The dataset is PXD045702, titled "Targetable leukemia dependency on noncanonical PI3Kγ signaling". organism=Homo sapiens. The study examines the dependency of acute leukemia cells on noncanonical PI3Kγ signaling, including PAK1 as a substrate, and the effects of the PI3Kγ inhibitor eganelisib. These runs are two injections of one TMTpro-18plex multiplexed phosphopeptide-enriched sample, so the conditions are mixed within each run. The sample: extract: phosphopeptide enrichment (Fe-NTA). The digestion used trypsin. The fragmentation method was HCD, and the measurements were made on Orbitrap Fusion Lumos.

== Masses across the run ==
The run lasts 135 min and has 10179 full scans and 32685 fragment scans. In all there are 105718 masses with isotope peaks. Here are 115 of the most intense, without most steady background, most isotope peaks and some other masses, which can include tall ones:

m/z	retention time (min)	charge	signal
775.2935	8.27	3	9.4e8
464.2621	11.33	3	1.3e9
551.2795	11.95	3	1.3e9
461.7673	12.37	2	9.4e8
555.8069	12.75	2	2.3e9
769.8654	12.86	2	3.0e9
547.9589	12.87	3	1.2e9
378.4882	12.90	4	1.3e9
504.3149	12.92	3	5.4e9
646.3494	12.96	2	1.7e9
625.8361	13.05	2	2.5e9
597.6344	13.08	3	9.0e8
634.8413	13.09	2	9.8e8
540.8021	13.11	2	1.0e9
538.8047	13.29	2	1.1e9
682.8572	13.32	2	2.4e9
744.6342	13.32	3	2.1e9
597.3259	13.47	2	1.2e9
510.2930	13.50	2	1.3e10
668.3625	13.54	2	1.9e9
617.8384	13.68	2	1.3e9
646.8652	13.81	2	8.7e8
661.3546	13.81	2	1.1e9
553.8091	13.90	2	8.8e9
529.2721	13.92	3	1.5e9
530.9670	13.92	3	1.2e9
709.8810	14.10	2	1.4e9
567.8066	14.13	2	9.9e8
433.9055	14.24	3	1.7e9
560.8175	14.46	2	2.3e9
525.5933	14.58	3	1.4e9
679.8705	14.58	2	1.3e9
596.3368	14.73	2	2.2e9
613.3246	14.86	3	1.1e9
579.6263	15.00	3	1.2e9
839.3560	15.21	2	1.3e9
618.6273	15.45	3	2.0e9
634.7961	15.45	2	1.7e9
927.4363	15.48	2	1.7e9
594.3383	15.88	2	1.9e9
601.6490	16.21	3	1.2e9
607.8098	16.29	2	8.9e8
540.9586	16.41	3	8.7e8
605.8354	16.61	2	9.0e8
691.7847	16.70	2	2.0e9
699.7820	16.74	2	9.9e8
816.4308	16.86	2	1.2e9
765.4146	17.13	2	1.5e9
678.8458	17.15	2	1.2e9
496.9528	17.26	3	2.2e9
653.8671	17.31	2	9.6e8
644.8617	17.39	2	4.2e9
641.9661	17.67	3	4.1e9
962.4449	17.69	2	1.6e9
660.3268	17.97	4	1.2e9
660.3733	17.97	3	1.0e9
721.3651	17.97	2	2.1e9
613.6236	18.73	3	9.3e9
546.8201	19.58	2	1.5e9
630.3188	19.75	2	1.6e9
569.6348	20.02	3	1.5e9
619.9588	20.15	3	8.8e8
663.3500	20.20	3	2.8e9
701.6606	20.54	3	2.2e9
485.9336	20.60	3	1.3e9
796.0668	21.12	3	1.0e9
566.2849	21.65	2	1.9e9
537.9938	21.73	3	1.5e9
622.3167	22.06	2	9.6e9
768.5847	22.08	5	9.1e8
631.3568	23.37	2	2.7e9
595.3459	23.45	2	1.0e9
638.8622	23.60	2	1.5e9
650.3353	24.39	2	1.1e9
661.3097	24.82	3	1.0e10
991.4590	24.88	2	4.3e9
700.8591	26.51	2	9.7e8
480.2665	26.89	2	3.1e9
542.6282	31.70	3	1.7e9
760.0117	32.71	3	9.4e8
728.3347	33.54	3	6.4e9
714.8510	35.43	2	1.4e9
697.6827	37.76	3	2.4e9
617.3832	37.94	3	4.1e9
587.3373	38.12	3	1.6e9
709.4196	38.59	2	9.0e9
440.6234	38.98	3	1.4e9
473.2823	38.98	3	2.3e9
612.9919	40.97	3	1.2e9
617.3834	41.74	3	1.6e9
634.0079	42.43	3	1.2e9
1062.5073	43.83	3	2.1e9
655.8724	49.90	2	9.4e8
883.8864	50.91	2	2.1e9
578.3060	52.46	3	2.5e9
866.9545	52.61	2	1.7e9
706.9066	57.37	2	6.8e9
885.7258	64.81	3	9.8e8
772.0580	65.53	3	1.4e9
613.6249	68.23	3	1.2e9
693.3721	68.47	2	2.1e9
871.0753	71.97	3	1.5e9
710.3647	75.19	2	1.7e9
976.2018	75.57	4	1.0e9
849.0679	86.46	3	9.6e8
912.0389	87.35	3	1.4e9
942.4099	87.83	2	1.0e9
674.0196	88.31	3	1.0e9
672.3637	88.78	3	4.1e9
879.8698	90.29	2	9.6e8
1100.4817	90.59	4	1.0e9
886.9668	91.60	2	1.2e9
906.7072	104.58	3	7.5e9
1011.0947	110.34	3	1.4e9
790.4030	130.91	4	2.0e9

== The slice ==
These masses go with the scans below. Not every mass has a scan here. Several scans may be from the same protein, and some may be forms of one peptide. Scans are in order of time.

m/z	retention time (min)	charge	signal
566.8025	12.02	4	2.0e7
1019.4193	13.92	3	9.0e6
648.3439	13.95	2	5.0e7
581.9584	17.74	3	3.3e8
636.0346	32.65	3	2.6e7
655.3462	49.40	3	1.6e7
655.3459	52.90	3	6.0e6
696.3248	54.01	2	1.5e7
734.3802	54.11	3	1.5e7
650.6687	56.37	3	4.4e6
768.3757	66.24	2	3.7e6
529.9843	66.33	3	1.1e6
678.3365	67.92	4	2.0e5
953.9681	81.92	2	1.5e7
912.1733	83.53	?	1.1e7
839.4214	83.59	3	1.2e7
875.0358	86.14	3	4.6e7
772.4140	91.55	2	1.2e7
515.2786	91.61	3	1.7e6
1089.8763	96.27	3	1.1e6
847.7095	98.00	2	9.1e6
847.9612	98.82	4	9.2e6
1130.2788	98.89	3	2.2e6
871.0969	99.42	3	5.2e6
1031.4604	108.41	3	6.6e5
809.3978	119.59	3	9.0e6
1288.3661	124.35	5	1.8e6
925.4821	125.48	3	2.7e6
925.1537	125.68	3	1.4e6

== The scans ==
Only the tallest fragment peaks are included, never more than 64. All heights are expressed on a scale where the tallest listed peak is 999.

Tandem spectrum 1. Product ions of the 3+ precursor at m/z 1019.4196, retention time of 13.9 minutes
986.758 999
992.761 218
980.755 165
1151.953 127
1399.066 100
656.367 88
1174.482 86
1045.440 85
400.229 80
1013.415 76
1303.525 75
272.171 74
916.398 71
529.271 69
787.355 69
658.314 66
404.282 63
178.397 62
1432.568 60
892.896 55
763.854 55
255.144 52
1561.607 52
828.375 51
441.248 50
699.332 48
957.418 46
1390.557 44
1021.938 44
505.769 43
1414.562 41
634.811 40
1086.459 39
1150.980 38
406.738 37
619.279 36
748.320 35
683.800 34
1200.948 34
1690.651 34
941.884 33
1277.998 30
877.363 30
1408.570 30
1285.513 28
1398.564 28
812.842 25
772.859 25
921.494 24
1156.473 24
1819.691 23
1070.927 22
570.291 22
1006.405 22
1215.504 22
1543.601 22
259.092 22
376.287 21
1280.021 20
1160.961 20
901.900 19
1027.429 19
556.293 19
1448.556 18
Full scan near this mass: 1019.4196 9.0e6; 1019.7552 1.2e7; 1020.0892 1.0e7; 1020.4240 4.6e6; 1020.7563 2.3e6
Peptide: (tmtpro)-VHDRS(ph)EEEEEEEEEEEEEQPR
Confidence in the match: very high
From: DDB1- and CUL4-associated factor 8 (DCAF8, Q5TAQ9)
Fragment matches:
- y2-NH3, 255.144
- internal-EE, 259.092
- y2, 272.171
- a1, 376.287
- y3, 400.229
- b1, 404.282
- b4++, 406.738
- b5-H3PO4++, 441.248
- b6-H3PO4++, 505.769
- y4, 529.271
- b7-H3PO4++, 570.291
- b7++, 619.279
- b8-H3PO4++, 634.811
- b3, 656.367
- y5, 658.314
- b8++, 683.800
- b9-H3PO4++, 699.332
- b9++, 748.320
- b10-H3PO4++, 763.854
- y6, 787.355
- b10++, 812.842
- b11-H3PO4++, 828.375
- b11++, 877.363
- b12-H3PO4++, 892.896
- y7, 916.398
- b12++, 941.884
- b13-H3PO4++, 957.418
- precursor-H3PO4+++, 986.758
- b13++, 1006.405
- precursor-H2O+++, 1013.415
- b14-H3PO4++, 1021.938
- y8-H2O, 1027.429
- y8, 1045.440
- b14++, 1070.927
- b15-H3PO4++, 1086.459
- b16-H3PO4++, 1150.980
- y18-H3PO4++, 1151.953
- y9-H2O, 1156.473
- y9, 1174.482
- y18++, 1200.948
- b17-H3PO4++, 1215.504
- y20-H3PO4++, 1277.998
- b18-H3PO4++, 1280.021
- y10-H2O, 1285.513
- y10, 1303.525
- y11-H2O, 1414.562
- y11, 1432.568
- y12-H2O, 1543.601
- y12, 1561.607
- y13, 1690.651
- y14, 1819.691

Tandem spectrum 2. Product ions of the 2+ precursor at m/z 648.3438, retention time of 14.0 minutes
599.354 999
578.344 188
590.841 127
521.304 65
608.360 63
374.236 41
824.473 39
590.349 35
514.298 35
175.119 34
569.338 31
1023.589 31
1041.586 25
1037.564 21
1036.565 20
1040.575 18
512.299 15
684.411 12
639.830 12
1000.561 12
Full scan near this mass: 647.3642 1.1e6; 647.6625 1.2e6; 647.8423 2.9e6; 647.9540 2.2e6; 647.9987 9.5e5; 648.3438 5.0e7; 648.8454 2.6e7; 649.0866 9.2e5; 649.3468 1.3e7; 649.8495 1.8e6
Peptide: (tmtpro)-S(ph)PGRPLER
Confidence in the match: high
From: Citron Rho-interacting kinase (CIT, O14578)
Fragment matches:
- y1, 175.119
- b7-H3PO4++, 512.299
- y4, 514.298
- precursor-H3PO4++, 599.354
- precursor-NH3++, 639.830
- b4-H3PO4, 684.411
- y7, 824.473
- b7-H3PO4, 1023.589

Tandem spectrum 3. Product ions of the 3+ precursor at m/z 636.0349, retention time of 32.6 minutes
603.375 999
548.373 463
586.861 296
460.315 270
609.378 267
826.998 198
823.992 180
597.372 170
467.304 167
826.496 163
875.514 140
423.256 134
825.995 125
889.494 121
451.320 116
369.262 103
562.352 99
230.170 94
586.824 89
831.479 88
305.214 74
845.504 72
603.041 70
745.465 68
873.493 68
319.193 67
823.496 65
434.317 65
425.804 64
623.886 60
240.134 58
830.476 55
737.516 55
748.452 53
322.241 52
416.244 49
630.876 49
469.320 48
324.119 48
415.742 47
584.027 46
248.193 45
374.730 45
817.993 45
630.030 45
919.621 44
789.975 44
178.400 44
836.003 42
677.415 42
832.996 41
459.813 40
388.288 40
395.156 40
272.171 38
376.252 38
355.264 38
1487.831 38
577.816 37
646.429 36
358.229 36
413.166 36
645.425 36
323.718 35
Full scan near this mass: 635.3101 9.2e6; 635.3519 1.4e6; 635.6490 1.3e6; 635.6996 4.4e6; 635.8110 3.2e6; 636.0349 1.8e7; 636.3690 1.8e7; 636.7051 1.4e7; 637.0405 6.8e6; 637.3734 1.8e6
Peptide: (tmtpro)-K(tmtpro)LS(ph)PDEPK(tmtpro)
Confidence in the match: low
Runners-up: (tmtpro)-K(tmtpro)LPS(ph)DEPK(tmtpro) (very low)
These differ by one swap of neighbours.
Fragment matches, assuming the first:
- cleaved tag, 305.214
- b1++, 369.262
- b2++, 425.804
- y1, 451.320
- b3-H3PO4++, 460.315
- y2, 548.373
- precursor-H3PO4+++, 603.375
- precursor-H2O+++, 630.030
- b6-H3PO4++, 630.876
- y3, 677.415
- b1, 737.516
- y5, 889.494
- b3-H3PO4, 919.621

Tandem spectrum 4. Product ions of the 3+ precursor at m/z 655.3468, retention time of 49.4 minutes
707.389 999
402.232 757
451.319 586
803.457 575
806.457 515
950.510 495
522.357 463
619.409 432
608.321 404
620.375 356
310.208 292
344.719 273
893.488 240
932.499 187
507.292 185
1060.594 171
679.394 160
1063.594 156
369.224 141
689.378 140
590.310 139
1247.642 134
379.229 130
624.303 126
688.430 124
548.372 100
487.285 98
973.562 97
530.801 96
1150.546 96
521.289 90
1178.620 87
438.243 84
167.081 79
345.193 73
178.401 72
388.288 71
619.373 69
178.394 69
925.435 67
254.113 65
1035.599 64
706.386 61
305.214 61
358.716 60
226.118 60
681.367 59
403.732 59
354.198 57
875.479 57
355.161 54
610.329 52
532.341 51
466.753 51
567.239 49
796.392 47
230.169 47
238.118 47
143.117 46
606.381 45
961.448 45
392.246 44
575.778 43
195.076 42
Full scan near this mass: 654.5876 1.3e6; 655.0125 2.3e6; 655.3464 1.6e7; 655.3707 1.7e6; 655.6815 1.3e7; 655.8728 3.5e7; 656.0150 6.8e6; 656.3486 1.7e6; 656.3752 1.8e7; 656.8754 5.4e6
Peptide: (tmtpro)-SESVVSGLDS(ph)PAK(tmtpro)
Confidence in the match: very high
From: Citron Rho-interacting kinase (CIT, O14578)
Fragment matches:
- cleaved tag, 305.214
- y3++, 310.208
- y4-H3PO4++, 344.719
- b1, 392.246
- y5-H3PO4++, 402.232
- y1, 451.319
- y7-H3PO4++, 487.285
- b2, 521.289
- y2, 522.357
- y8-H3PO4++, 530.801
- b3-H2O, 590.310
- b3, 608.321
- y3, 619.409
- a4, 679.394
- y4-H3PO4, 688.430
- b4-H2O, 689.378
- b4, 707.389
- y5-H3PO4, 803.457
- b5, 806.457
- b6-H2O, 875.479
- b6, 893.488
- b7-H2O, 932.499
- b7, 950.510
- y7-H3PO4, 973.562
- a8, 1035.599
- y8-H3PO4, 1060.594
- b8, 1063.594
- b9, 1178.620
- b10-H3PO4, 1247.642

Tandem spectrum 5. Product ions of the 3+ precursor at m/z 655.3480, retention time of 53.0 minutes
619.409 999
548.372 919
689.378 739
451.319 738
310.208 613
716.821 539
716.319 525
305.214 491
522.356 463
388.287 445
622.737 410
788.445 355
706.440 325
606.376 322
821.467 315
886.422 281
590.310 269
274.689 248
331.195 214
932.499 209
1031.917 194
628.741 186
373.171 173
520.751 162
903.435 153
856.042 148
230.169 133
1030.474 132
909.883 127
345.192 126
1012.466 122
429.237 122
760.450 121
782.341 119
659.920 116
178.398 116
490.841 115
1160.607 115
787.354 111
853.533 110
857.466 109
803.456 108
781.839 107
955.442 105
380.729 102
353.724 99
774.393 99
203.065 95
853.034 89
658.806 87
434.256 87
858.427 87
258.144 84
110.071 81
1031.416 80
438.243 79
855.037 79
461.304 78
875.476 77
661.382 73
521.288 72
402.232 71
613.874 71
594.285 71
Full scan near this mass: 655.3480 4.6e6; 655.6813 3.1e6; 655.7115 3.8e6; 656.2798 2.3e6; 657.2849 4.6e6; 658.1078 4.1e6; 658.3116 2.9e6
Same precursor as scan 4, but 4 min later. A modification may sit on another residue here, which would move the fragments between the two sites. The peaks in common include that scan's b2, y1, y2, y3 and y3++.
Peptide: (tmtpro)-SES(ph)VVSGLDSPAK(tmtpro)
Confidence in the match: very high
From: Citron Rho-interacting kinase (CIT, O14578)
Fragment matches:
- internal-DS, 203.065
- internal-SGL, 258.144
- cleaved tag, 305.214
- y3++, 310.208
- y4++, 353.724
- internal-SGLD, 373.171
- y5-H2O++, 402.232
- y1, 451.319
- b2, 521.288
- y2, 522.356
- b3-H3PO4, 590.310
- y3, 619.409
- b4-H3PO4, 689.378
- y4, 706.440
- b4, 787.354
- b5-H3PO4, 788.445
- y5-H2O, 803.456
- y5, 821.467
- a5, 858.427
- b6-H3PO4, 875.476
- b5, 886.422
- b7-H3PO4, 932.499
- b6-H2O, 955.442
- b7-H2O, 1012.466
- b7, 1030.474
- b9-H3PO4, 1160.607

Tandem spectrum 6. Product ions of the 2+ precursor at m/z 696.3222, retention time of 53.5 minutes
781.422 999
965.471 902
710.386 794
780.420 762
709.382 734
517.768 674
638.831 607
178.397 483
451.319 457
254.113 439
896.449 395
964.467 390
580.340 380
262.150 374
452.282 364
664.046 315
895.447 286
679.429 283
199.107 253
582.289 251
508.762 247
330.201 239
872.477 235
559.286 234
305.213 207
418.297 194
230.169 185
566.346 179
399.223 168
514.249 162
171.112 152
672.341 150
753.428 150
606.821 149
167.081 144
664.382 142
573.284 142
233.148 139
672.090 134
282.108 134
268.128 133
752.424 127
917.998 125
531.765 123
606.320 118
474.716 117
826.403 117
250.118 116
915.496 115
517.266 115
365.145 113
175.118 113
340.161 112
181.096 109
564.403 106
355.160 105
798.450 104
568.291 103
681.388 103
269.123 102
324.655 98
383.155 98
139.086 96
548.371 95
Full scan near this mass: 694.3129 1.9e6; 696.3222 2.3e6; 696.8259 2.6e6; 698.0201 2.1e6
Peptide: (tmtpro)-FQEADS(ph)PTL
Confidence in the match: very high
From: Integrin beta-7 (ITGB7, P26010)
Fragment matches:
- y2, 233.148
- cleaved tag, 305.213
- y3, 330.201
- y4-H3PO4, 399.223
- b1, 452.282
- y5-H3PO4, 514.249
- b2, 580.340
- a3, 681.388
- b3, 709.382
- a4, 752.424
- b4, 780.420
- b5, 895.447
- b6-H3PO4, 964.467

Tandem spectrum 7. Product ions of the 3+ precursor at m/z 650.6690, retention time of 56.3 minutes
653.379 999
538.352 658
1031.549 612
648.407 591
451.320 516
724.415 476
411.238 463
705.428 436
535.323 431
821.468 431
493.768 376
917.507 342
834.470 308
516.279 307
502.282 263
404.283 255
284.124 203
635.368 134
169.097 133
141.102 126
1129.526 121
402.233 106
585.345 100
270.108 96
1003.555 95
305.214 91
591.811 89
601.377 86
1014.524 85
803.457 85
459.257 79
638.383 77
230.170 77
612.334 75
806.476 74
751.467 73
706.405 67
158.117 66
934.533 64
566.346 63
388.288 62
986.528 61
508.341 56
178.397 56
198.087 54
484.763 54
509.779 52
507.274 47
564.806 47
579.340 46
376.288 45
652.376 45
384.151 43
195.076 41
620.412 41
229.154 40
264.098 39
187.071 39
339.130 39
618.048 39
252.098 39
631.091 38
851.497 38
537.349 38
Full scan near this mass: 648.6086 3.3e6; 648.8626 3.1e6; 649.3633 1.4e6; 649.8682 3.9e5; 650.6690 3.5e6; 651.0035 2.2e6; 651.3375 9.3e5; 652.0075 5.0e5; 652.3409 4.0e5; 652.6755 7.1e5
Peptide: (tmtpro)-VMLGET(ph)NPADSK(tmtpro)
Confidence in the match: very high
From: Putative nucleoside diphosphate kinase (NME2P1, O60361) (or a close relative)
Fragment matches:
- internal-PA-CO, 141.102
- internal-PA, 169.097
- internal-GE, 187.071
- internal-PAD, 284.124
- cleaved tag, 305.214
- a1, 376.288
- y5-H2O++, 402.233
- b1, 404.283
- y5++, 411.238
- y1, 451.320
- y6-H2O++, 459.257
- y7-H3PO4++, 509.779
- b2, 535.323
- y2, 538.352
- a3, 620.412
- y3-H2O, 635.368
- b3, 648.407
- y3, 653.379
- b4, 705.428
- y4-H2O, 706.405
- y4, 724.415
- y5-H2O, 803.457
- a5, 806.476
- y5, 821.468
- b5, 834.470
- b6-H3PO4, 917.507
- b7-H3PO4, 1031.549
- b7, 1129.526

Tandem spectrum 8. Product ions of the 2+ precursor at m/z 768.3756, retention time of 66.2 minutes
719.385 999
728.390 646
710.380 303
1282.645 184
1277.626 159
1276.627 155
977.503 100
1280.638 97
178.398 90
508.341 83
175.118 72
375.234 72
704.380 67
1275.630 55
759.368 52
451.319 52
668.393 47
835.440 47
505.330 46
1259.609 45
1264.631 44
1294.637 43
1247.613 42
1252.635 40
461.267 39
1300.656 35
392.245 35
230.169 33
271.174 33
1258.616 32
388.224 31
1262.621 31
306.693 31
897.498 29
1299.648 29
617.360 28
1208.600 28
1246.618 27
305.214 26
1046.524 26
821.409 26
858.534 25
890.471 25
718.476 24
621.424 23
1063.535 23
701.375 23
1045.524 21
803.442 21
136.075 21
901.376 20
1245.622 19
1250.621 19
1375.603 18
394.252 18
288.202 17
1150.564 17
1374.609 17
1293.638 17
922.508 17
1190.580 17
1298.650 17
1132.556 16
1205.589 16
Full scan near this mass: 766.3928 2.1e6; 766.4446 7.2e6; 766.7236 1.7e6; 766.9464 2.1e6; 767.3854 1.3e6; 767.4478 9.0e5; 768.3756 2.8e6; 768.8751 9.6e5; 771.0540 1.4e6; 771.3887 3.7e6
Peptide: (tmtpro)-SS(ph)SSWIESLR
Confidence in the match: high
From: Phospholipid-transporting ATPase ID (ATP8B2, P98198)
Fragment matches:
- y1, 175.118
- y2-NH3, 271.174
- y2, 288.202
- cleaved tag, 305.214
- y3, 375.234
- b1, 392.245
- b2-H3PO4, 461.267
- y5, 617.360
- precursor-H3PO4++, 719.385
- precursor-H2O++, 759.368
- y6, 803.442
- b5-H3PO4, 821.409
- y7, 890.471
- b5-H2O, 901.376
- y8, 977.503
- y9-H3PO4, 1046.524
- b7-H3PO4, 1063.535
- b8-H3PO4, 1150.564

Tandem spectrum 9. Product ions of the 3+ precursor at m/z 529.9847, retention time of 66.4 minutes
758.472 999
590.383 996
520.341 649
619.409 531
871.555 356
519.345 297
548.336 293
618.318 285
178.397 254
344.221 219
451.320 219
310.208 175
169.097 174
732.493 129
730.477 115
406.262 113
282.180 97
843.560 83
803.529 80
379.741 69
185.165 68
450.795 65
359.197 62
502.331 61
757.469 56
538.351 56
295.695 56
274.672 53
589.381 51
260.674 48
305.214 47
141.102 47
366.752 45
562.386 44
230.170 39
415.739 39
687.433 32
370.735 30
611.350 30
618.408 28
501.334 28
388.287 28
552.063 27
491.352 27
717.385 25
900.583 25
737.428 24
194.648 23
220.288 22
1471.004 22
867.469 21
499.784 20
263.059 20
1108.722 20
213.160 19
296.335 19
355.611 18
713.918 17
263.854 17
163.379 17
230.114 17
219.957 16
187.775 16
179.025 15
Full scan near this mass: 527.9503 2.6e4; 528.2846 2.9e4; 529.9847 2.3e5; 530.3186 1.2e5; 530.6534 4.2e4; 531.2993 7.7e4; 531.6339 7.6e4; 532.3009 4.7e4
Peptide: (tmtpro)-TIAPALVS(ph)K(tmtpro)
Confidence in the match: very high
From: Alpha-enolase (ENO1, P06733)
Fragment matches:
- internal-AP-CO, 141.102
- internal-AP, 169.097
- internal-LV-CO, 185.165
- internal-LV, 213.160
- y2-H3PO4++, 260.674
- internal-IAP, 282.180
- cleaved tag, 305.214
- y3-H3PO4++, 310.208
- y3++, 359.197
- y4-H3PO4++, 366.752
- b1, 406.262
- y4++, 415.739
- y6-H3PO4++, 450.795
- y1, 451.320
- a2, 491.352
- y6++, 499.784
- b2-H2O, 501.334
- b2, 519.345
- y2-H3PO4, 520.341
- a3, 562.386
- b3, 590.383
- y2, 618.318
- y3-H3PO4, 619.409
- b4, 687.433
- y3, 717.385
- a5, 730.477
- y4-H3PO4, 732.493
- b5, 758.472
- y5-H3PO4, 803.529
- a6, 843.560
- b6, 871.555
- y6-H3PO4, 900.583

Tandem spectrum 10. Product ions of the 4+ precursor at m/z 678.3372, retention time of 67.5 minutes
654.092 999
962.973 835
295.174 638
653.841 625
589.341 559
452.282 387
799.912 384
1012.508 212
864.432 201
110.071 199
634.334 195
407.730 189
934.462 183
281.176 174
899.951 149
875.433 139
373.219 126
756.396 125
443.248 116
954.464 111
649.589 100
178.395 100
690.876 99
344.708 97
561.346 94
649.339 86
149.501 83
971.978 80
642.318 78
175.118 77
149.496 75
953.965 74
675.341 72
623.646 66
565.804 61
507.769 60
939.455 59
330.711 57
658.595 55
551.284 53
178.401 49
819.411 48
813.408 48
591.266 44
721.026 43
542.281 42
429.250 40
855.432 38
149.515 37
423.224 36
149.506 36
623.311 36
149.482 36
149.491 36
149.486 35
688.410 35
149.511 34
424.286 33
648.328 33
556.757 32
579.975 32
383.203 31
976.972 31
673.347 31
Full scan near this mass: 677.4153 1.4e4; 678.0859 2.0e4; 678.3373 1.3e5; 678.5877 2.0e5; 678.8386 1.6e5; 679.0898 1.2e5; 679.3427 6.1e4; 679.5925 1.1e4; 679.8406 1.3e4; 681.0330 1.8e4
Peptide: (tmtpro)-FHVGS(ph)AESMLHVRPGGYTPQR
Confidence in the match: very high
From: GATOR1 complex protein DEPDC5 (DEPDC5, O75140)
Fragment matches:
- H immonium, 110.071
- y1, 175.118
- b2++, 295.174
- b3++, 344.708
- b4++, 373.219
- y3-NH3, 383.203
- b5-H3PO4++, 407.730
- y11+++, 423.224
- a1, 424.286
- b6-H3PO4++, 443.248
- b1, 452.282
- b7-H3PO4++, 507.769
- b8-H3PO4++, 551.284
- b7++, 556.757
- a2, 561.346
- y10++, 565.804
- b2, 589.341
- b8-H2O++, 591.266
- y11++, 634.334
- precursor-H3PO4++++, 653.841
- precursor-H3PO4++++ iso1, 654.092
- b10-H3PO4++, 673.347
- b3, 688.410
- y12++, 690.876
- y13++, 756.396
- y14++, 799.912
- y15-H2O++, 855.432
- y15++, 864.432
- y8, 875.433
- y16++, 899.951
- y17-H3PO4++, 934.462
- y18-H3PO4++, 962.973
- y19-H3PO4++, 1012.508

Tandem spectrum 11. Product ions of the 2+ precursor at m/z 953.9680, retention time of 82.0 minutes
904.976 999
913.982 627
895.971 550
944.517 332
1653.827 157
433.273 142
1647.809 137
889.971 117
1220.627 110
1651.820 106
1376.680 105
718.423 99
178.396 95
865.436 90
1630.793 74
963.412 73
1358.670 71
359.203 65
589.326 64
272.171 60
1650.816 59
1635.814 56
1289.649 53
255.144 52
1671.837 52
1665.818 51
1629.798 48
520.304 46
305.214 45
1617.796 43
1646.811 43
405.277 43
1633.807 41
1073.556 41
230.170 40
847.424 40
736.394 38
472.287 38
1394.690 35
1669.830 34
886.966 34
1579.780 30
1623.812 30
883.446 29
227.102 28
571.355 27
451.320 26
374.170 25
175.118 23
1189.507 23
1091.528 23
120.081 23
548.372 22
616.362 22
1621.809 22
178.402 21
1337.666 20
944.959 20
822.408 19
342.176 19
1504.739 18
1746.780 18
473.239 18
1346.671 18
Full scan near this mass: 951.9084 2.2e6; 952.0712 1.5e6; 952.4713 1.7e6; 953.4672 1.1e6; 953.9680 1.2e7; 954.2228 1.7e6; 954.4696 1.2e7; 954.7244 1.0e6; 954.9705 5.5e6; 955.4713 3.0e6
Peptide: (tmtpro)-QSS(ph)FEPEFVISPR
Confidence in the match: very high
From: RecQ-mediated genome instability protein 1 (RMI1, Q9H9A7)
Fragment matches:
- F immonium, 120.081
- y1, 175.118
- internal-EP, 227.102
- y2-NH3, 255.144
- y2, 272.171
- cleaved tag, 305.214
- y3-NH3, 342.176
- y3, 359.203
- internal-FEP, 374.170
- a1, 405.277
- b1, 433.273
- y4, 472.287
- internal-PEFV, 473.239
- b2, 520.304
- y5, 571.355
- b3-H3PO4, 589.326
- y6, 718.423
- b4-H3PO4, 736.394
- b5-H3PO4, 865.436
- precursor-H3PO4++, 904.976
- y8, 944.517
- precursor-H2O++, 944.959
- b5, 963.412
- y9, 1073.556
- b7-H3PO4, 1091.528
- b7, 1189.507
- y10, 1220.627
- y11-H3PO4, 1289.649
- b9-H3PO4, 1337.666
- y12-H3PO4, 1376.680

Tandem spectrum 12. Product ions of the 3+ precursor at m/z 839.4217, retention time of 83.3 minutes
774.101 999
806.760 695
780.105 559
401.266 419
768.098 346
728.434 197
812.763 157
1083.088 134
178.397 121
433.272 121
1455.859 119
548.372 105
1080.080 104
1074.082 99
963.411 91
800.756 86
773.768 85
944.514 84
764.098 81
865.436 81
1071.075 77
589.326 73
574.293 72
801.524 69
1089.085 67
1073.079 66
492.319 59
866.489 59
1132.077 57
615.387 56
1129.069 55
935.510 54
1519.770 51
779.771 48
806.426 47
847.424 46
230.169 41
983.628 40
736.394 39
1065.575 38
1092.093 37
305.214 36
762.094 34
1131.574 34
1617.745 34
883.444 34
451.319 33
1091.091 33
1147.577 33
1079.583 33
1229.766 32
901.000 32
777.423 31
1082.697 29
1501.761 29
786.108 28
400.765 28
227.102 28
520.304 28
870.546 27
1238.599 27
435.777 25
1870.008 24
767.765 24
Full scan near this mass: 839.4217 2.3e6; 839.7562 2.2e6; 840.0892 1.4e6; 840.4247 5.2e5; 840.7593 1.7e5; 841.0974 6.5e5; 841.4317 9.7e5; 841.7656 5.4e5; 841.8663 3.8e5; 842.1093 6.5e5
Against scan 11, the neutral mass is about 609.32 Da heavier. Recurring here: scan 11's b1, b2 and b5.
Peptide: (tmtpro)-QSS(ph)FEPEFVIS(ph)PRPK(tmtpro)
Confidence in the match: very high
From: RecQ-mediated genome instability protein 1 (RMI1, Q9H9A7)
Fragment matches:
- cleaved tag, 305.214
- y4++, 401.266
- b1, 433.272
- y5-H3PO4++, 435.777
- y1, 451.319
- b2, 520.304
- y2, 548.372
- b3-H3PO4, 589.326
- y8-H3PO4++, 615.387
- y10-H3PO4++, 728.434
- b4-H3PO4, 736.394
- y10++, 777.423
- y4, 801.524
- precursor-H3PO4+++, 806.760
- b5-H3PO4, 865.436
- y12-H3PO4++, 866.489
- y5-H3PO4, 870.546
- b5, 963.411
- y6-H3PO4, 983.628
- y7-H3PO4, 1082.697
- y8-H3PO4, 1229.766
- b8-H3PO4, 1238.599
- y10-H3PO4, 1455.859
- b11-H3PO4, 1617.745

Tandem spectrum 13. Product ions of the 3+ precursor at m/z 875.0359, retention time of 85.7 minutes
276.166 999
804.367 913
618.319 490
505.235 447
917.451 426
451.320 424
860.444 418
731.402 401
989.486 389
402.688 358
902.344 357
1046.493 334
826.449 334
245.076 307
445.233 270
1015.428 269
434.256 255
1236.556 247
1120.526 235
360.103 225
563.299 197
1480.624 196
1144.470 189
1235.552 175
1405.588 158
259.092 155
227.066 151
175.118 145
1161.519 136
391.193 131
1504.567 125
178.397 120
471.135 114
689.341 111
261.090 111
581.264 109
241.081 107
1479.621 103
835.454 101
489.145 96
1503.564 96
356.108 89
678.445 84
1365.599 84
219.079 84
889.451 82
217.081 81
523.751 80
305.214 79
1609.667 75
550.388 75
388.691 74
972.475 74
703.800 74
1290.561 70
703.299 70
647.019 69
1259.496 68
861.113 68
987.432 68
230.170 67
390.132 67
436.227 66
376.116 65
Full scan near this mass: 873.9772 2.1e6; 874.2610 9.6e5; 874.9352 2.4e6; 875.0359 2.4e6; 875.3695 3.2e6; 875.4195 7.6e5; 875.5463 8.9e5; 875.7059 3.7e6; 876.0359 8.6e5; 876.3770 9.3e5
Peptide: (tmtpro)-EEGS(ph)DIEDEDMEELLNDTR
Confidence in the match: very high
From: ATP-dependent RNA helicase DDX55 (DDX55, Q8NHQ9)
Fragment matches:
- y1, 175.118
- internal-DT, 217.081
- internal-ED-H2O, 227.066
- internal-EE-H2O, 241.081
- internal-ED, 245.076
- internal-EE, 259.092
- internal-ME, 261.090
- y2, 276.166
- cleaved tag, 305.214
- internal-DED, 360.103
- internal-EDM, 376.116
- internal-MEE, 390.132
- y3, 391.193
- b1, 434.256
- internal-EDED, 489.145
- y4, 505.235
- b2, 563.299
- y5, 618.319
- b4-H3PO4, 689.341
- y6, 731.402
- b5-H3PO4, 804.367
- y7, 860.444
- b5, 902.344
- b6-H3PO4, 917.451
- a6, 987.432
- y8, 989.486
- b6, 1015.428
- b7-H3PO4, 1046.493
- y9, 1120.526
- b7, 1144.470
- b8-H3PO4, 1161.519
- y10, 1235.552
- y10 iso1, 1236.556
- b8, 1259.496
- b9-H3PO4, 1290.561
- b10-H3PO4, 1405.588
- y12, 1479.621
- b10, 1503.564
- b10 iso1, 1504.567

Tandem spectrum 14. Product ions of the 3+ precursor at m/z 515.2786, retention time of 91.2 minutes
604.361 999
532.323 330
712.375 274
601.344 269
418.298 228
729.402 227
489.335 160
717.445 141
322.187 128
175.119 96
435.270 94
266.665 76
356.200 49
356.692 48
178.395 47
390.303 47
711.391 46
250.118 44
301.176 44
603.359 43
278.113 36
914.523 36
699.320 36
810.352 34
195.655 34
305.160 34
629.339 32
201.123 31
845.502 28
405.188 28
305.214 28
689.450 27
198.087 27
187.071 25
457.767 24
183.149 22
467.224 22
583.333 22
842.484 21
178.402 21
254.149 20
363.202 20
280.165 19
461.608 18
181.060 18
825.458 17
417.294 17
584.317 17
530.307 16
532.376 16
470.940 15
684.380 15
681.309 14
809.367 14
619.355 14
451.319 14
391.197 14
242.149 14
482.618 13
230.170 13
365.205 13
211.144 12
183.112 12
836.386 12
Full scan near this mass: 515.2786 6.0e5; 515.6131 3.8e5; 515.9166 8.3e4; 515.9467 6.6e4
Peptide: (tmtpro)-IADLQS(ph)PLFR
Confidence in the match: very high
From: Sacsin (SACS, Q9NZJ4)
Fragment matches:
- y1, 175.119
- internal-PL-CO, 183.149
- internal-AD, 187.071
- internal-PL, 211.144
- internal-LQ, 242.149
- y4++, 266.665
- y5-H3PO4++, 301.176
- y2-NH3, 305.160
- cleaved tag, 305.214
- y2, 322.187
- y6-H3PO4++, 365.205
- a1, 390.303
- y6-H2O++, 405.188
- b1, 418.298
- y3, 435.270
- precursor-H3PO4+++, 482.618
- b2, 489.335
- y4, 532.323
- y5-H3PO4, 601.344
- b3, 604.361
- y5-H2O, 681.309
- a4, 689.450
- y5, 699.320
- b4, 717.445
- y6-H3PO4, 729.402
- y6-H2O, 809.367
- y6-NH3, 810.352
- y7-H3PO4, 842.484
- b5, 845.502
- b6-H3PO4, 914.523

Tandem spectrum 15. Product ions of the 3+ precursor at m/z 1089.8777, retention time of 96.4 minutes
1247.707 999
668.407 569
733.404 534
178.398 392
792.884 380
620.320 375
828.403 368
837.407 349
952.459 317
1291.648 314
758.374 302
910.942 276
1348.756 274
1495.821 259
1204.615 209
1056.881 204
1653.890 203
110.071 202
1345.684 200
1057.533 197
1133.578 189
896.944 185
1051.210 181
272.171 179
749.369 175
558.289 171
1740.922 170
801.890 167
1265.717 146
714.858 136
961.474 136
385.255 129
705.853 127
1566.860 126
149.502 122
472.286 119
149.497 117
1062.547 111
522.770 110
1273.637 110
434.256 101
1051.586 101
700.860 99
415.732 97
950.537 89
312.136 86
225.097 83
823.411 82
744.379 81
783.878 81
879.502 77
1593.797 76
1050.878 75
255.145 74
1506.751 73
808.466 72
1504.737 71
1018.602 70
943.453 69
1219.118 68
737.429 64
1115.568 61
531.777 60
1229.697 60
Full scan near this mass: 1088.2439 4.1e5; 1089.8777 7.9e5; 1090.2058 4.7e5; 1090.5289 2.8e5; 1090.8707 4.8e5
Peptide: (tmtpro)-EADLPMTAASHSSAFTPVTAAAS(ph)PVSLPR via the M+1 peak
Confidence in the match: very high
From: DDB1- and CUL4-associated factor 1 (DCAF1, Q9Y4B6)
Fragment matches:
- H immonium, 110.071
- internal-SH, 225.097
- y2-NH3, 255.145
- y2, 272.171
- y3, 385.255
- b1, 434.256
- y4, 472.286
- b3, 620.320
- y6, 668.407
- b11-H2O++, 705.853
- b11++, 714.858
- b4, 733.404
- y7-H3PO4, 737.429
- b12-H2O++, 749.369
- b12++, 758.374
- b13-H2O++, 792.884
- b13++, 801.890
- y8-H3PO4, 808.466
- b14-H2O++, 828.403
- b14++, 837.407
- y9-H3PO4, 879.502
- b15++, 910.942
- y10-H3PO4, 950.537
- b16-H2O++, 952.459
- b16++, 961.474
- y11-H3PO4, 1051.586
- precursor-H3PO4+++, 1056.881
- b7, 1062.547
- b8-H2O, 1115.568
- b8, 1133.578
- b9, 1204.615
- y13-H3PO4, 1247.707
- b10-H2O, 1273.637
- b10, 1291.648
- y13, 1345.684
- y14-H3PO4, 1348.756
- y15-H3PO4, 1495.821
- y16-H3PO4, 1566.860
- y15, 1593.797
- y17-H3PO4, 1653.890
- y18-H3PO4, 1740.922

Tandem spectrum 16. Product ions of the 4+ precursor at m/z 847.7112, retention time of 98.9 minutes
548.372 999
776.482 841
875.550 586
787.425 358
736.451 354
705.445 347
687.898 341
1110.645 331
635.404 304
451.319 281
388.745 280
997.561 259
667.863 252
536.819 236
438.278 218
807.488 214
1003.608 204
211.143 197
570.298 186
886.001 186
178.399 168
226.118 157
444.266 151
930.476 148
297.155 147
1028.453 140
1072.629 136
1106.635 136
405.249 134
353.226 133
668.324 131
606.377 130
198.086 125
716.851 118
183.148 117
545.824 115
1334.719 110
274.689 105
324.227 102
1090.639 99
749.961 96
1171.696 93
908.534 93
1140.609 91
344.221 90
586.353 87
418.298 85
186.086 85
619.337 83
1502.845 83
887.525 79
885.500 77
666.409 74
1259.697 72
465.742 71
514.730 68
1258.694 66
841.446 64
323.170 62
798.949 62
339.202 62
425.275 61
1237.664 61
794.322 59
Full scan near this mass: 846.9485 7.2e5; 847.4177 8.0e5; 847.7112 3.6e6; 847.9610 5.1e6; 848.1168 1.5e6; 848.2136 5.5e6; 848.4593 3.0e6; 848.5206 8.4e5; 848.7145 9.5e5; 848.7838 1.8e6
Peptide: (tmtpro)-ISTVAVQSVNAGAPLITSTS(ph)PTTATSPK(tmtpro)
Confidence in the match: low
Runners-up: (tmtpro)-ISTVAVQSVNAGAPLITS(ph)TSPTTATSPK(tmtpro) (very low); (tmtpro)-ISTVAVQSVNAGAPLIT(ph)STSPTTATSPK(tmtpro) (very low); (tmtpro)-ISTVAVQSVNAGAPLITST(ph)SPTTATSPK(tmtpro) (very low)
These differ only in where the modification sits.
From: ETS-related transcription factor Elf-2 (ELF2, Q15723)
Fragment matches, assuming the first:
- internal-PL-CO, 183.148
- internal-NA, 186.086
- internal-PL, 211.143
- internal-GAP, 226.118
- y2++, 274.689
- internal-AGAP, 297.155
- internal-PLI, 324.227
- internal-GAPL, 339.202
- b1, 418.298
- internal-PLIT, 425.275
- y1, 451.319
- y2, 548.372
- b3, 606.377
- y3, 635.404
- b4, 705.445
- y4, 736.451
- b5, 776.482
- y5, 807.488
- b6, 875.550
- y6, 908.534
- b7, 1003.608
- b8-H2O, 1072.629
- b8, 1090.639
- y8, 1106.635
- b9-H2O, 1171.696
- b13, 1502.845

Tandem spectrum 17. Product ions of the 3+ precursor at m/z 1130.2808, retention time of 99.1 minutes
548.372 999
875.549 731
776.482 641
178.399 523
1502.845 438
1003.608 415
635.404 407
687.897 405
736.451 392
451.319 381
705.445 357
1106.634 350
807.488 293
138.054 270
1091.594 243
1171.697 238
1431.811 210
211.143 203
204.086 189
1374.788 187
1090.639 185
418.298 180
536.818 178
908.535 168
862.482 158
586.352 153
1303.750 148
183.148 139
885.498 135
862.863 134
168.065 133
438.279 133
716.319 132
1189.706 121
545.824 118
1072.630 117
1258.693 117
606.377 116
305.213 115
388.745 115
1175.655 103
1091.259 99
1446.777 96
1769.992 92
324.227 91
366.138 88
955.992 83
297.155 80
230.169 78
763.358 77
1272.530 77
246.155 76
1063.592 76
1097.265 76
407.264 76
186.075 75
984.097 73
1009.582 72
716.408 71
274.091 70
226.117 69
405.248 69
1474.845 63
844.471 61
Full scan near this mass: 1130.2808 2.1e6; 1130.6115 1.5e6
Peptide: (tmtpro)-ISTVAVQSVNAGAPLITSTS(ph)PTTATSPK(tmtpro) via the M+1 peak
Confidence in the match: high
Runners-up: (tmtpro)-ISTVAVQSVNAGAPLITS(ph)TSPTTATSPK(tmtpro) via the M+1 peak (very low)
These differ only in where the modification sits.
From: ETS-related transcription factor Elf-2 (ELF2, Q15723)
Fragment matches, assuming the first:
- internal-PL-CO, 183.148
- internal-PL, 211.143
- internal-GAP, 226.117
- internal-AGAP, 297.155
- cleaved tag, 305.213
- internal-PLI, 324.227
- b1, 418.298
- y1, 451.319
- y2, 548.372
- b3, 606.377
- y3, 635.404
- b4, 705.445
- y4, 736.451
- b5, 776.482
- y5, 807.488
- b6, 875.549
- y6, 908.535
- b7, 1003.608
- y7, 1009.582
- b8-H2O, 1072.630
- b8, 1090.639
- y8, 1106.634
- b9-H2O, 1171.697
- y9-H3PO4, 1175.655
- b9, 1189.706
- b10, 1303.750
- b11, 1374.788
- b12, 1431.811
- a13, 1474.845
- b13, 1502.845

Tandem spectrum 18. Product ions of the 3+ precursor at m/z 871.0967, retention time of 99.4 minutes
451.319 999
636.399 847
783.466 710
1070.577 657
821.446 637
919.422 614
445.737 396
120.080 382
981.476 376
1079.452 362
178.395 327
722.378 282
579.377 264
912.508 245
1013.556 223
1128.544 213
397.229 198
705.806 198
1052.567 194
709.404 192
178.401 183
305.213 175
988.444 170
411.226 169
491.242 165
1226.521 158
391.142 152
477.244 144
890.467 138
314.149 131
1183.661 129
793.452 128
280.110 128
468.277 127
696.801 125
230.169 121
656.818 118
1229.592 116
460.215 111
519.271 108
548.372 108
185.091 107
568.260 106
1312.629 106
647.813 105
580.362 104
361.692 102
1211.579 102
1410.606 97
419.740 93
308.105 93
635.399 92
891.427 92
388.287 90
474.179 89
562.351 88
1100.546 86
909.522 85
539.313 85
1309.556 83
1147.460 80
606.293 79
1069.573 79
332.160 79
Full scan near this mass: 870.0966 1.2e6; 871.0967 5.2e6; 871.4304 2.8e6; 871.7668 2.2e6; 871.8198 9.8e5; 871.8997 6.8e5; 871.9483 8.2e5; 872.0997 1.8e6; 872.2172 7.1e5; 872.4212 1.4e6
Peptide: (tmtpro)-YAS(ph)NVC(cam)FTTLGTEFGQK(tmtpro)
Confidence in the match: very high
From: Sacsin (SACS, Q9NZJ4)
Fragment matches:
- F immonium, 120.080
- internal-C(cam)F-CO, 280.110
- cleaved tag, 305.213
- internal-C(cam)F, 308.105
- y1, 451.319
- b1, 468.277
- b2, 539.313
- y2-NH3, 562.351
- y2, 579.377
- y3, 636.399
- b4-H3PO4, 722.378
- y4, 783.466
- b5-H3PO4, 821.446
- a5, 891.427
- y5, 912.508
- b5, 919.422
- b6-H3PO4, 981.476
- y6, 1013.556
- y7-H2O, 1052.567
- y7, 1070.577
- b6, 1079.452
- b7-H3PO4, 1128.544
- y8, 1183.661
- b7, 1226.521
- b8-H3PO4, 1229.592
- b8-H2O, 1309.556
- b9-H2O, 1410.606

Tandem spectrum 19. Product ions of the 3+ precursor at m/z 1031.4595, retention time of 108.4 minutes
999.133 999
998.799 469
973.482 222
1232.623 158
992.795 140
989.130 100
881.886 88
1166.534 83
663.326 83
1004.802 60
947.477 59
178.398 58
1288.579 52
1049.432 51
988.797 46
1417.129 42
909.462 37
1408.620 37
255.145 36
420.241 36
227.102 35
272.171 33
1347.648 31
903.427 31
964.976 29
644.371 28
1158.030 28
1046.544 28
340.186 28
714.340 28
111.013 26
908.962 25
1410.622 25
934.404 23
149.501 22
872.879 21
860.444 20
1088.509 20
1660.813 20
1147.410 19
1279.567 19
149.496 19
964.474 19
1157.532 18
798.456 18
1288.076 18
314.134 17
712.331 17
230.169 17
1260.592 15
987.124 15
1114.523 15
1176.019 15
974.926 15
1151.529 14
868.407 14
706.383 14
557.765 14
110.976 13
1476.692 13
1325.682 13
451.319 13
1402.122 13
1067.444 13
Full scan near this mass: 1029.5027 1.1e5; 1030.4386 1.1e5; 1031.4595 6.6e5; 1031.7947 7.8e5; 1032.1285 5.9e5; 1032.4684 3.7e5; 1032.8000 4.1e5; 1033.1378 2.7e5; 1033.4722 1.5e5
Peptide: (tmtpro)-DQDSS(ph)DDERALEDWVSSETSALPR
Confidence in the match: low
Runners-up: (tmtpro)-DQDS(ph)SDDERALEDWVSSETSALPR (very low)
These differ only in where the modification sits.
From: DDB1- and CUL4-associated factor 8 (DCAF8, Q5TAQ9)
Fragment matches, assuming the first:
- y2-NH3, 255.145
- y2, 272.171
- b1, 420.241
- y6, 644.371
- b3, 663.326
- y8, 860.444
- b13-H3PO4++, 881.886
- y16++, 908.962
- y16++ iso1, 909.462
- b6-H3PO4, 934.404
- y9, 947.477
- y17-H2O++, 964.474
- y17-NH3++, 964.976
- y17++, 973.482
- b14-H3PO4++, 974.926
- precursor-H3PO4+++, 998.799
- precursor-H3PO4+++ iso1, 999.133
- y10, 1046.544
- b7-H3PO4, 1049.432
- y19++, 1088.509
- b7, 1147.410
- y21-H3PO4++, 1166.534
- b18-H3PO4++, 1176.019
- y11, 1232.623
- y23-H3PO4++, 1288.076
- y23-H3PO4++ iso1, 1288.579
- y12, 1347.648
- y13, 1476.692
- y15, 1660.813

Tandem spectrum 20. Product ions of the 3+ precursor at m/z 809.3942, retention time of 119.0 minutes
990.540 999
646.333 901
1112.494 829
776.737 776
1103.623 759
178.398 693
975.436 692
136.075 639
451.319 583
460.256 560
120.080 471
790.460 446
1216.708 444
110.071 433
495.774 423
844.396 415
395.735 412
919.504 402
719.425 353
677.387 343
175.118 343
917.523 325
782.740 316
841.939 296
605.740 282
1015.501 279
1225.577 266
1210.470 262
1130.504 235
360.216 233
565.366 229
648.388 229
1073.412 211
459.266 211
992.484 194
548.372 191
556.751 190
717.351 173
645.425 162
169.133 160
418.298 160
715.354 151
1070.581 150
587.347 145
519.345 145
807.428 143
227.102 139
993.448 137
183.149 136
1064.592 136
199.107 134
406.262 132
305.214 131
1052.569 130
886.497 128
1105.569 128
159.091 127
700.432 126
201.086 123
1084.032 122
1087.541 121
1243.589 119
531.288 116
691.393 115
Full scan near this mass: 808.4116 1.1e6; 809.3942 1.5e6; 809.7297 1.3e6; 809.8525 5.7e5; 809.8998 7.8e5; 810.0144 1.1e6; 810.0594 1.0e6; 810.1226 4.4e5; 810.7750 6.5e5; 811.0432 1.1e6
Peptide: (tmtpro)-TIEAAEALLHMES(ph)PTC(cam)LR
Confidence in the match: very high
From: ETS-related transcription factor Elf-2 (ELF2, Q15723)
Fragment matches:
- H immonium, 110.071
- y1, 175.118
- internal-PT, 199.107
- internal-EA, 201.086
- cleaved tag, 305.214
- b1, 406.262
- b2, 519.345
- y9-H3PO4++, 556.751
- y9++, 605.740
- y5, 646.333
- b3, 648.388
- b10++, 677.387
- y6-H3PO4, 715.354
- b4, 719.425
- precursor-H3PO4+++, 776.737
- b5, 790.460
- b12++, 807.428
- b13-H3PO4++, 841.939
- y7-H3PO4, 844.396
- b6, 919.504
- y8-H3PO4, 975.436
- b7, 990.540
- y8, 1073.412
- b8, 1103.623
- y9-H3PO4, 1112.494
- y9, 1210.470
- b9, 1216.708
- y10-H3PO4, 1225.577

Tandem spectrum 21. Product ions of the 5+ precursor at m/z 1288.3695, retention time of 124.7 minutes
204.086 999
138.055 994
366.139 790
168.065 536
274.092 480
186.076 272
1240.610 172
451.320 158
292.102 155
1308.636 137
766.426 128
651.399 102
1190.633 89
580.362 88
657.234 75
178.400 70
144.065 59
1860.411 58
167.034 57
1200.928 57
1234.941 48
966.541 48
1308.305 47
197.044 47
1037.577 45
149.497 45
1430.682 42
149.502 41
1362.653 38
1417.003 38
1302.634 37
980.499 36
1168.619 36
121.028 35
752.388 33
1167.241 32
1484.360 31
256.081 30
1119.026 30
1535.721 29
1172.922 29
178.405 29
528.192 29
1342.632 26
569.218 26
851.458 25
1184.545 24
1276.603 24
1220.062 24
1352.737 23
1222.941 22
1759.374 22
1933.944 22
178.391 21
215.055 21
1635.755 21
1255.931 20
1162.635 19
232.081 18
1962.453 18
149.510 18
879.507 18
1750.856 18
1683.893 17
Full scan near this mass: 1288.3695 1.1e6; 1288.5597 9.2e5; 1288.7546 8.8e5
Peptide: (tmtpro)-GFQDVEAQAATC(cam)NHTVMALMASLDAEK(tmtpro) with an N-glycan of about 2920 Da, composition not settled, taking the precursor as the M+1 isotope peak
Confidence in the match: high
From: Bone marrow stromal antigen 2 (BST2, Q10589)
Fragment matches:
- HexNAc fragment, 138.055
- HexNAc fragment, 144.065
- HexNAc-2H2O, 168.065
- HexNAc-H2O, 186.076
- HexNAc, 204.086
- NeuAc-H2O, 274.092
- NeuAc, 292.102
- HexHexNAc, 366.139
- y1, 451.320
- Hex2HexNAc, 528.192
- y2, 580.362
- y3, 651.399
- HexHexNAcNeuAc, 657.234
- b4, 752.388
- y4, 766.426
- b5, 851.458
- y5, 879.507
- y6, 966.541
- b6, 980.499
- y7, 1037.577
- y8, 1168.619
- Y0+++, 1172.922
- Y2+++, 1308.305
- Y2+++ iso1, 1308.636
- y10, 1352.737
- y13, 1683.893
- Y1++, 1860.411

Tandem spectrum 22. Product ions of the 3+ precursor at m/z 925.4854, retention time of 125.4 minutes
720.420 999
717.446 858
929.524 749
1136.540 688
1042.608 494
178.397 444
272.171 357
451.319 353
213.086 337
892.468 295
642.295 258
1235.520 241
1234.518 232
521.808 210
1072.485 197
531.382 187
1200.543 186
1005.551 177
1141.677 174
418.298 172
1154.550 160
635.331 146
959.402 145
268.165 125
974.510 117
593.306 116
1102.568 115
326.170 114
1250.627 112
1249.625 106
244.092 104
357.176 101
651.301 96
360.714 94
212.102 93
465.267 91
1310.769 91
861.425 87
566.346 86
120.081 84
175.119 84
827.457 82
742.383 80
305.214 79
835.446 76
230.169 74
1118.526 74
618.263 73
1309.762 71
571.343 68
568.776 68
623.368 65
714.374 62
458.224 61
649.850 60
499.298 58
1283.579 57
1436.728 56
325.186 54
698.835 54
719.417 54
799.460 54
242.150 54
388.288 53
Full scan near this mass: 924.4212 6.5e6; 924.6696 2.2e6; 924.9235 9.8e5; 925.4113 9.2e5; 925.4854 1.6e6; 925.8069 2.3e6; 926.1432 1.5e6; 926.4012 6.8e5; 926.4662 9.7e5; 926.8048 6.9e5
Peptide: (tmtpro)-LIGEPDLVVSVIPNNS(ph)NENIPR via the M+1 peak
Confidence in the match: very high
From: RecQ-mediated genome instability protein 1 (RMI1, Q9H9A7)
Fragment matches:
- y1, 175.119
- y2, 272.171
- cleaved tag, 305.214
- internal-IPN, 325.186
- internal-PDL, 326.170
- internal-ENI, 357.176
- b1, 418.298
- y4, 499.298
- b2, 531.382
- y10-H3PO4++, 568.776
- b4, 717.446
- y6, 742.383
- b6, 929.524
- b7, 1042.608
- y10-H3PO4, 1136.540
- b8, 1141.677
- y10, 1234.518
- y10 iso1, 1235.520
- y11-H3PO4, 1249.625
- y11-H3PO4 iso1, 1250.627
- b10-H2O, 1309.762
- b10-H2O iso1, 1310.769

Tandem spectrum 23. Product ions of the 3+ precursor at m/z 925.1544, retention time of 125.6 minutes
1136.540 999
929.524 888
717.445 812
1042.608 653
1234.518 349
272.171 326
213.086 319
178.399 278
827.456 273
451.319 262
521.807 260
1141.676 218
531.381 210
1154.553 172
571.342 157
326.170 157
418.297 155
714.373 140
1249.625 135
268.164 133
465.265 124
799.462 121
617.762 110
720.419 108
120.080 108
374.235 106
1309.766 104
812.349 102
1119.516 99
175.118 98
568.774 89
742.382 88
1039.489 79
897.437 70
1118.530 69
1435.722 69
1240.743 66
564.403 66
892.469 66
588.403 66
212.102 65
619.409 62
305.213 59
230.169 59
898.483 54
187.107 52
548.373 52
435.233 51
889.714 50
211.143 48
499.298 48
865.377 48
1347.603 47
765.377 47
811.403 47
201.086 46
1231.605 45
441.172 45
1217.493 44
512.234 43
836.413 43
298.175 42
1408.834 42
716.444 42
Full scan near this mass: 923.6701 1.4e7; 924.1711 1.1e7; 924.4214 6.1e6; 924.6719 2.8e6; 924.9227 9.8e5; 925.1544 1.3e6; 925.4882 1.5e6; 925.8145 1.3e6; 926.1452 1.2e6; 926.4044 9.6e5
Peptide: (tmtpro)-LIGEPDLVVSVIPNNS(ph)NENIPR
Confidence in the match: very high
From: RecQ-mediated genome instability protein 1 (RMI1, Q9H9A7)
Fragment matches:
- y1, 175.118
- internal-VS, 187.107
- internal-IP, 211.143
- internal-PN, 212.102
- internal-PD, 213.086
- y2, 272.171
- cleaved tag, 305.213
- internal-PDL, 326.170
- b1, 418.297
- y4, 499.298
- b2, 531.381
- y10-H3PO4++, 568.774
- b3, 588.403
- y10++, 617.762
- b4, 717.445
- y6, 742.382
- y7-H3PO4, 811.403
- b6, 929.524
- y9-H3PO4, 1039.489
- b7, 1042.608
- y10-H3PO4, 1136.540
- b8, 1141.676
- y10-NH3, 1217.493
- y10, 1234.518
- b9, 1240.743
- y11-H3PO4, 1249.625
- b10-H2O, 1309.766
- y11, 1347.603
- b11-H2O, 1408.834
- y13-H3PO4, 1435.722

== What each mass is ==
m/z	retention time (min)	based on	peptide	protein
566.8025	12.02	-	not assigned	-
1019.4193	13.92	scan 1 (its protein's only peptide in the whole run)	(tmtpro)-VHDRS(ph)EEEEEEEEEEEEEQPR	DCAF8 (rests on one peptide)
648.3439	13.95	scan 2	(tmtpro)-S(ph)PGRPLER	CIT
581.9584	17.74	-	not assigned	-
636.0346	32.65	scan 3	(tmtpro)-K(tmtpro)LS(ph)PDEPK(tmtpro) (only a guess)	-
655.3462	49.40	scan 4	(tmtpro)-SESVVSGLDS(ph)PAK(tmtpro)	CIT
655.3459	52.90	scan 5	(tmtpro)-SES(ph)VVSGLDSPAK(tmtpro)	CIT
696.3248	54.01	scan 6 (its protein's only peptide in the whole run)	(tmtpro)-FQEADS(ph)PTL	ITGB7 (rests on one peptide)
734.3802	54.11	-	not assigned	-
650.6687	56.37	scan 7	(tmtpro)-VMLGET(ph)NPADSK(tmtpro)	NME2P1 (or a close relative)
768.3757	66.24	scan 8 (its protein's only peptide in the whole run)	(tmtpro)-SS(ph)SSWIESLR	ATP8B2 (rests on one peptide)
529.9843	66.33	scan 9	(tmtpro)-TIAPALVS(ph)K(tmtpro)	ENO1
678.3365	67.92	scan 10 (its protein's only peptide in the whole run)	(tmtpro)-FHVGS(ph)AESMLHVRPGGYTPQR	DEPDC5 (rests on one peptide)
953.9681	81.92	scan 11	(tmtpro)-QSS(ph)FEPEFVISPR	RMI1
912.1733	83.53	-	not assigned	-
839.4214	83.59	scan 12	(tmtpro)-QSS(ph)FEPEFVIS(ph)PRPK(tmtpro)	RMI1
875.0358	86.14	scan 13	(tmtpro)-EEGS(ph)DIEDEDMEELLNDTR	DDX55
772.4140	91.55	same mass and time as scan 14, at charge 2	(tmtpro)-IADLQS(ph)PLFR	SACS
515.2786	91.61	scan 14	(tmtpro)-IADLQS(ph)PLFR	SACS
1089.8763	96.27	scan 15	(tmtpro)-EADLPMTAASHSSAFTPVTAAAS(ph)PVSLPR via the M+1 peak	DCAF1
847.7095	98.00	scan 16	(tmtpro)-ISTVAVQSVNAGAPLITSTS(ph)PTTATSPK(tmtpro) (site uncertain)	ELF2
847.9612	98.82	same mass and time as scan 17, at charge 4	(tmtpro)-ISTVAVQSVNAGAPLITSTS(ph)PTTATSPK(tmtpro) via the M+1 peak (site uncertain)	ELF2
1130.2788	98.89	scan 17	(tmtpro)-ISTVAVQSVNAGAPLITSTS(ph)PTTATSPK(tmtpro) via the M+1 peak (site uncertain)	ELF2
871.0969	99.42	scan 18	(tmtpro)-YAS(ph)NVC(cam)FTTLGTEFGQK(tmtpro)	SACS
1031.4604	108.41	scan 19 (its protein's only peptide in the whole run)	(tmtpro)-DQDSS(ph)DDERALEDWVSSETSALPR (site uncertain)	DCAF8 (rests on one peptide)
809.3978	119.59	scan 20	(tmtpro)-TIEAAEALLHMES(ph)PTC(cam)LR	ELF2
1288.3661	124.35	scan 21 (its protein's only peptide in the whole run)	(tmtpro)-GFQDVEAQAATC(cam)NHTVMALMASLDAEK(tmtpro) carrying about 2920 Da of N-glycan of unsettled composition, taking the precursor as the M+1 isotope peak	BST2 (rests on one peptide)
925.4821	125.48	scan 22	(tmtpro)-LIGEPDLVVSVIPNNS(ph)NENIPR via the M+1 peak	RMI1
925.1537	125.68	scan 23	(tmtpro)-LIGEPDLVVSVIPNNS(ph)NENIPR	RMI1

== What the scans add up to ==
- Scans 1 and 19: 2 peptides of DDB1- and CUL4-associated factor 8 (DCAF8, Q5TAQ9). These scans cover residues 95-115 and 126-149 of its 597 residues.
- Scans 2, 4 and 5: 2 peptides of Citron Rho-interacting kinase (CIT, O14578). These scans cover residues 431-443 and 1971-1978 of its 2027 residues.
- Scans 11, 12, 22 and 23: 3 peptides of RecQ-mediated genome instability protein 1 (RMI1, Q9H9A7). These scans cover residues 210-231 and 282-296 of its 625 residues.
- Scans 14 and 18: 2 peptides of Sacsin (SACS, Q9NZJ4). These scans cover residues 1774-1783 and 2509-2525 of its 4579 residues.
- Scans 16, 17 and 20: 2 peptides of ETS-related transcription factor Elf-2 (ELF2, Q15723). These scans cover residues 95-112 and 405-432 of its 593 residues.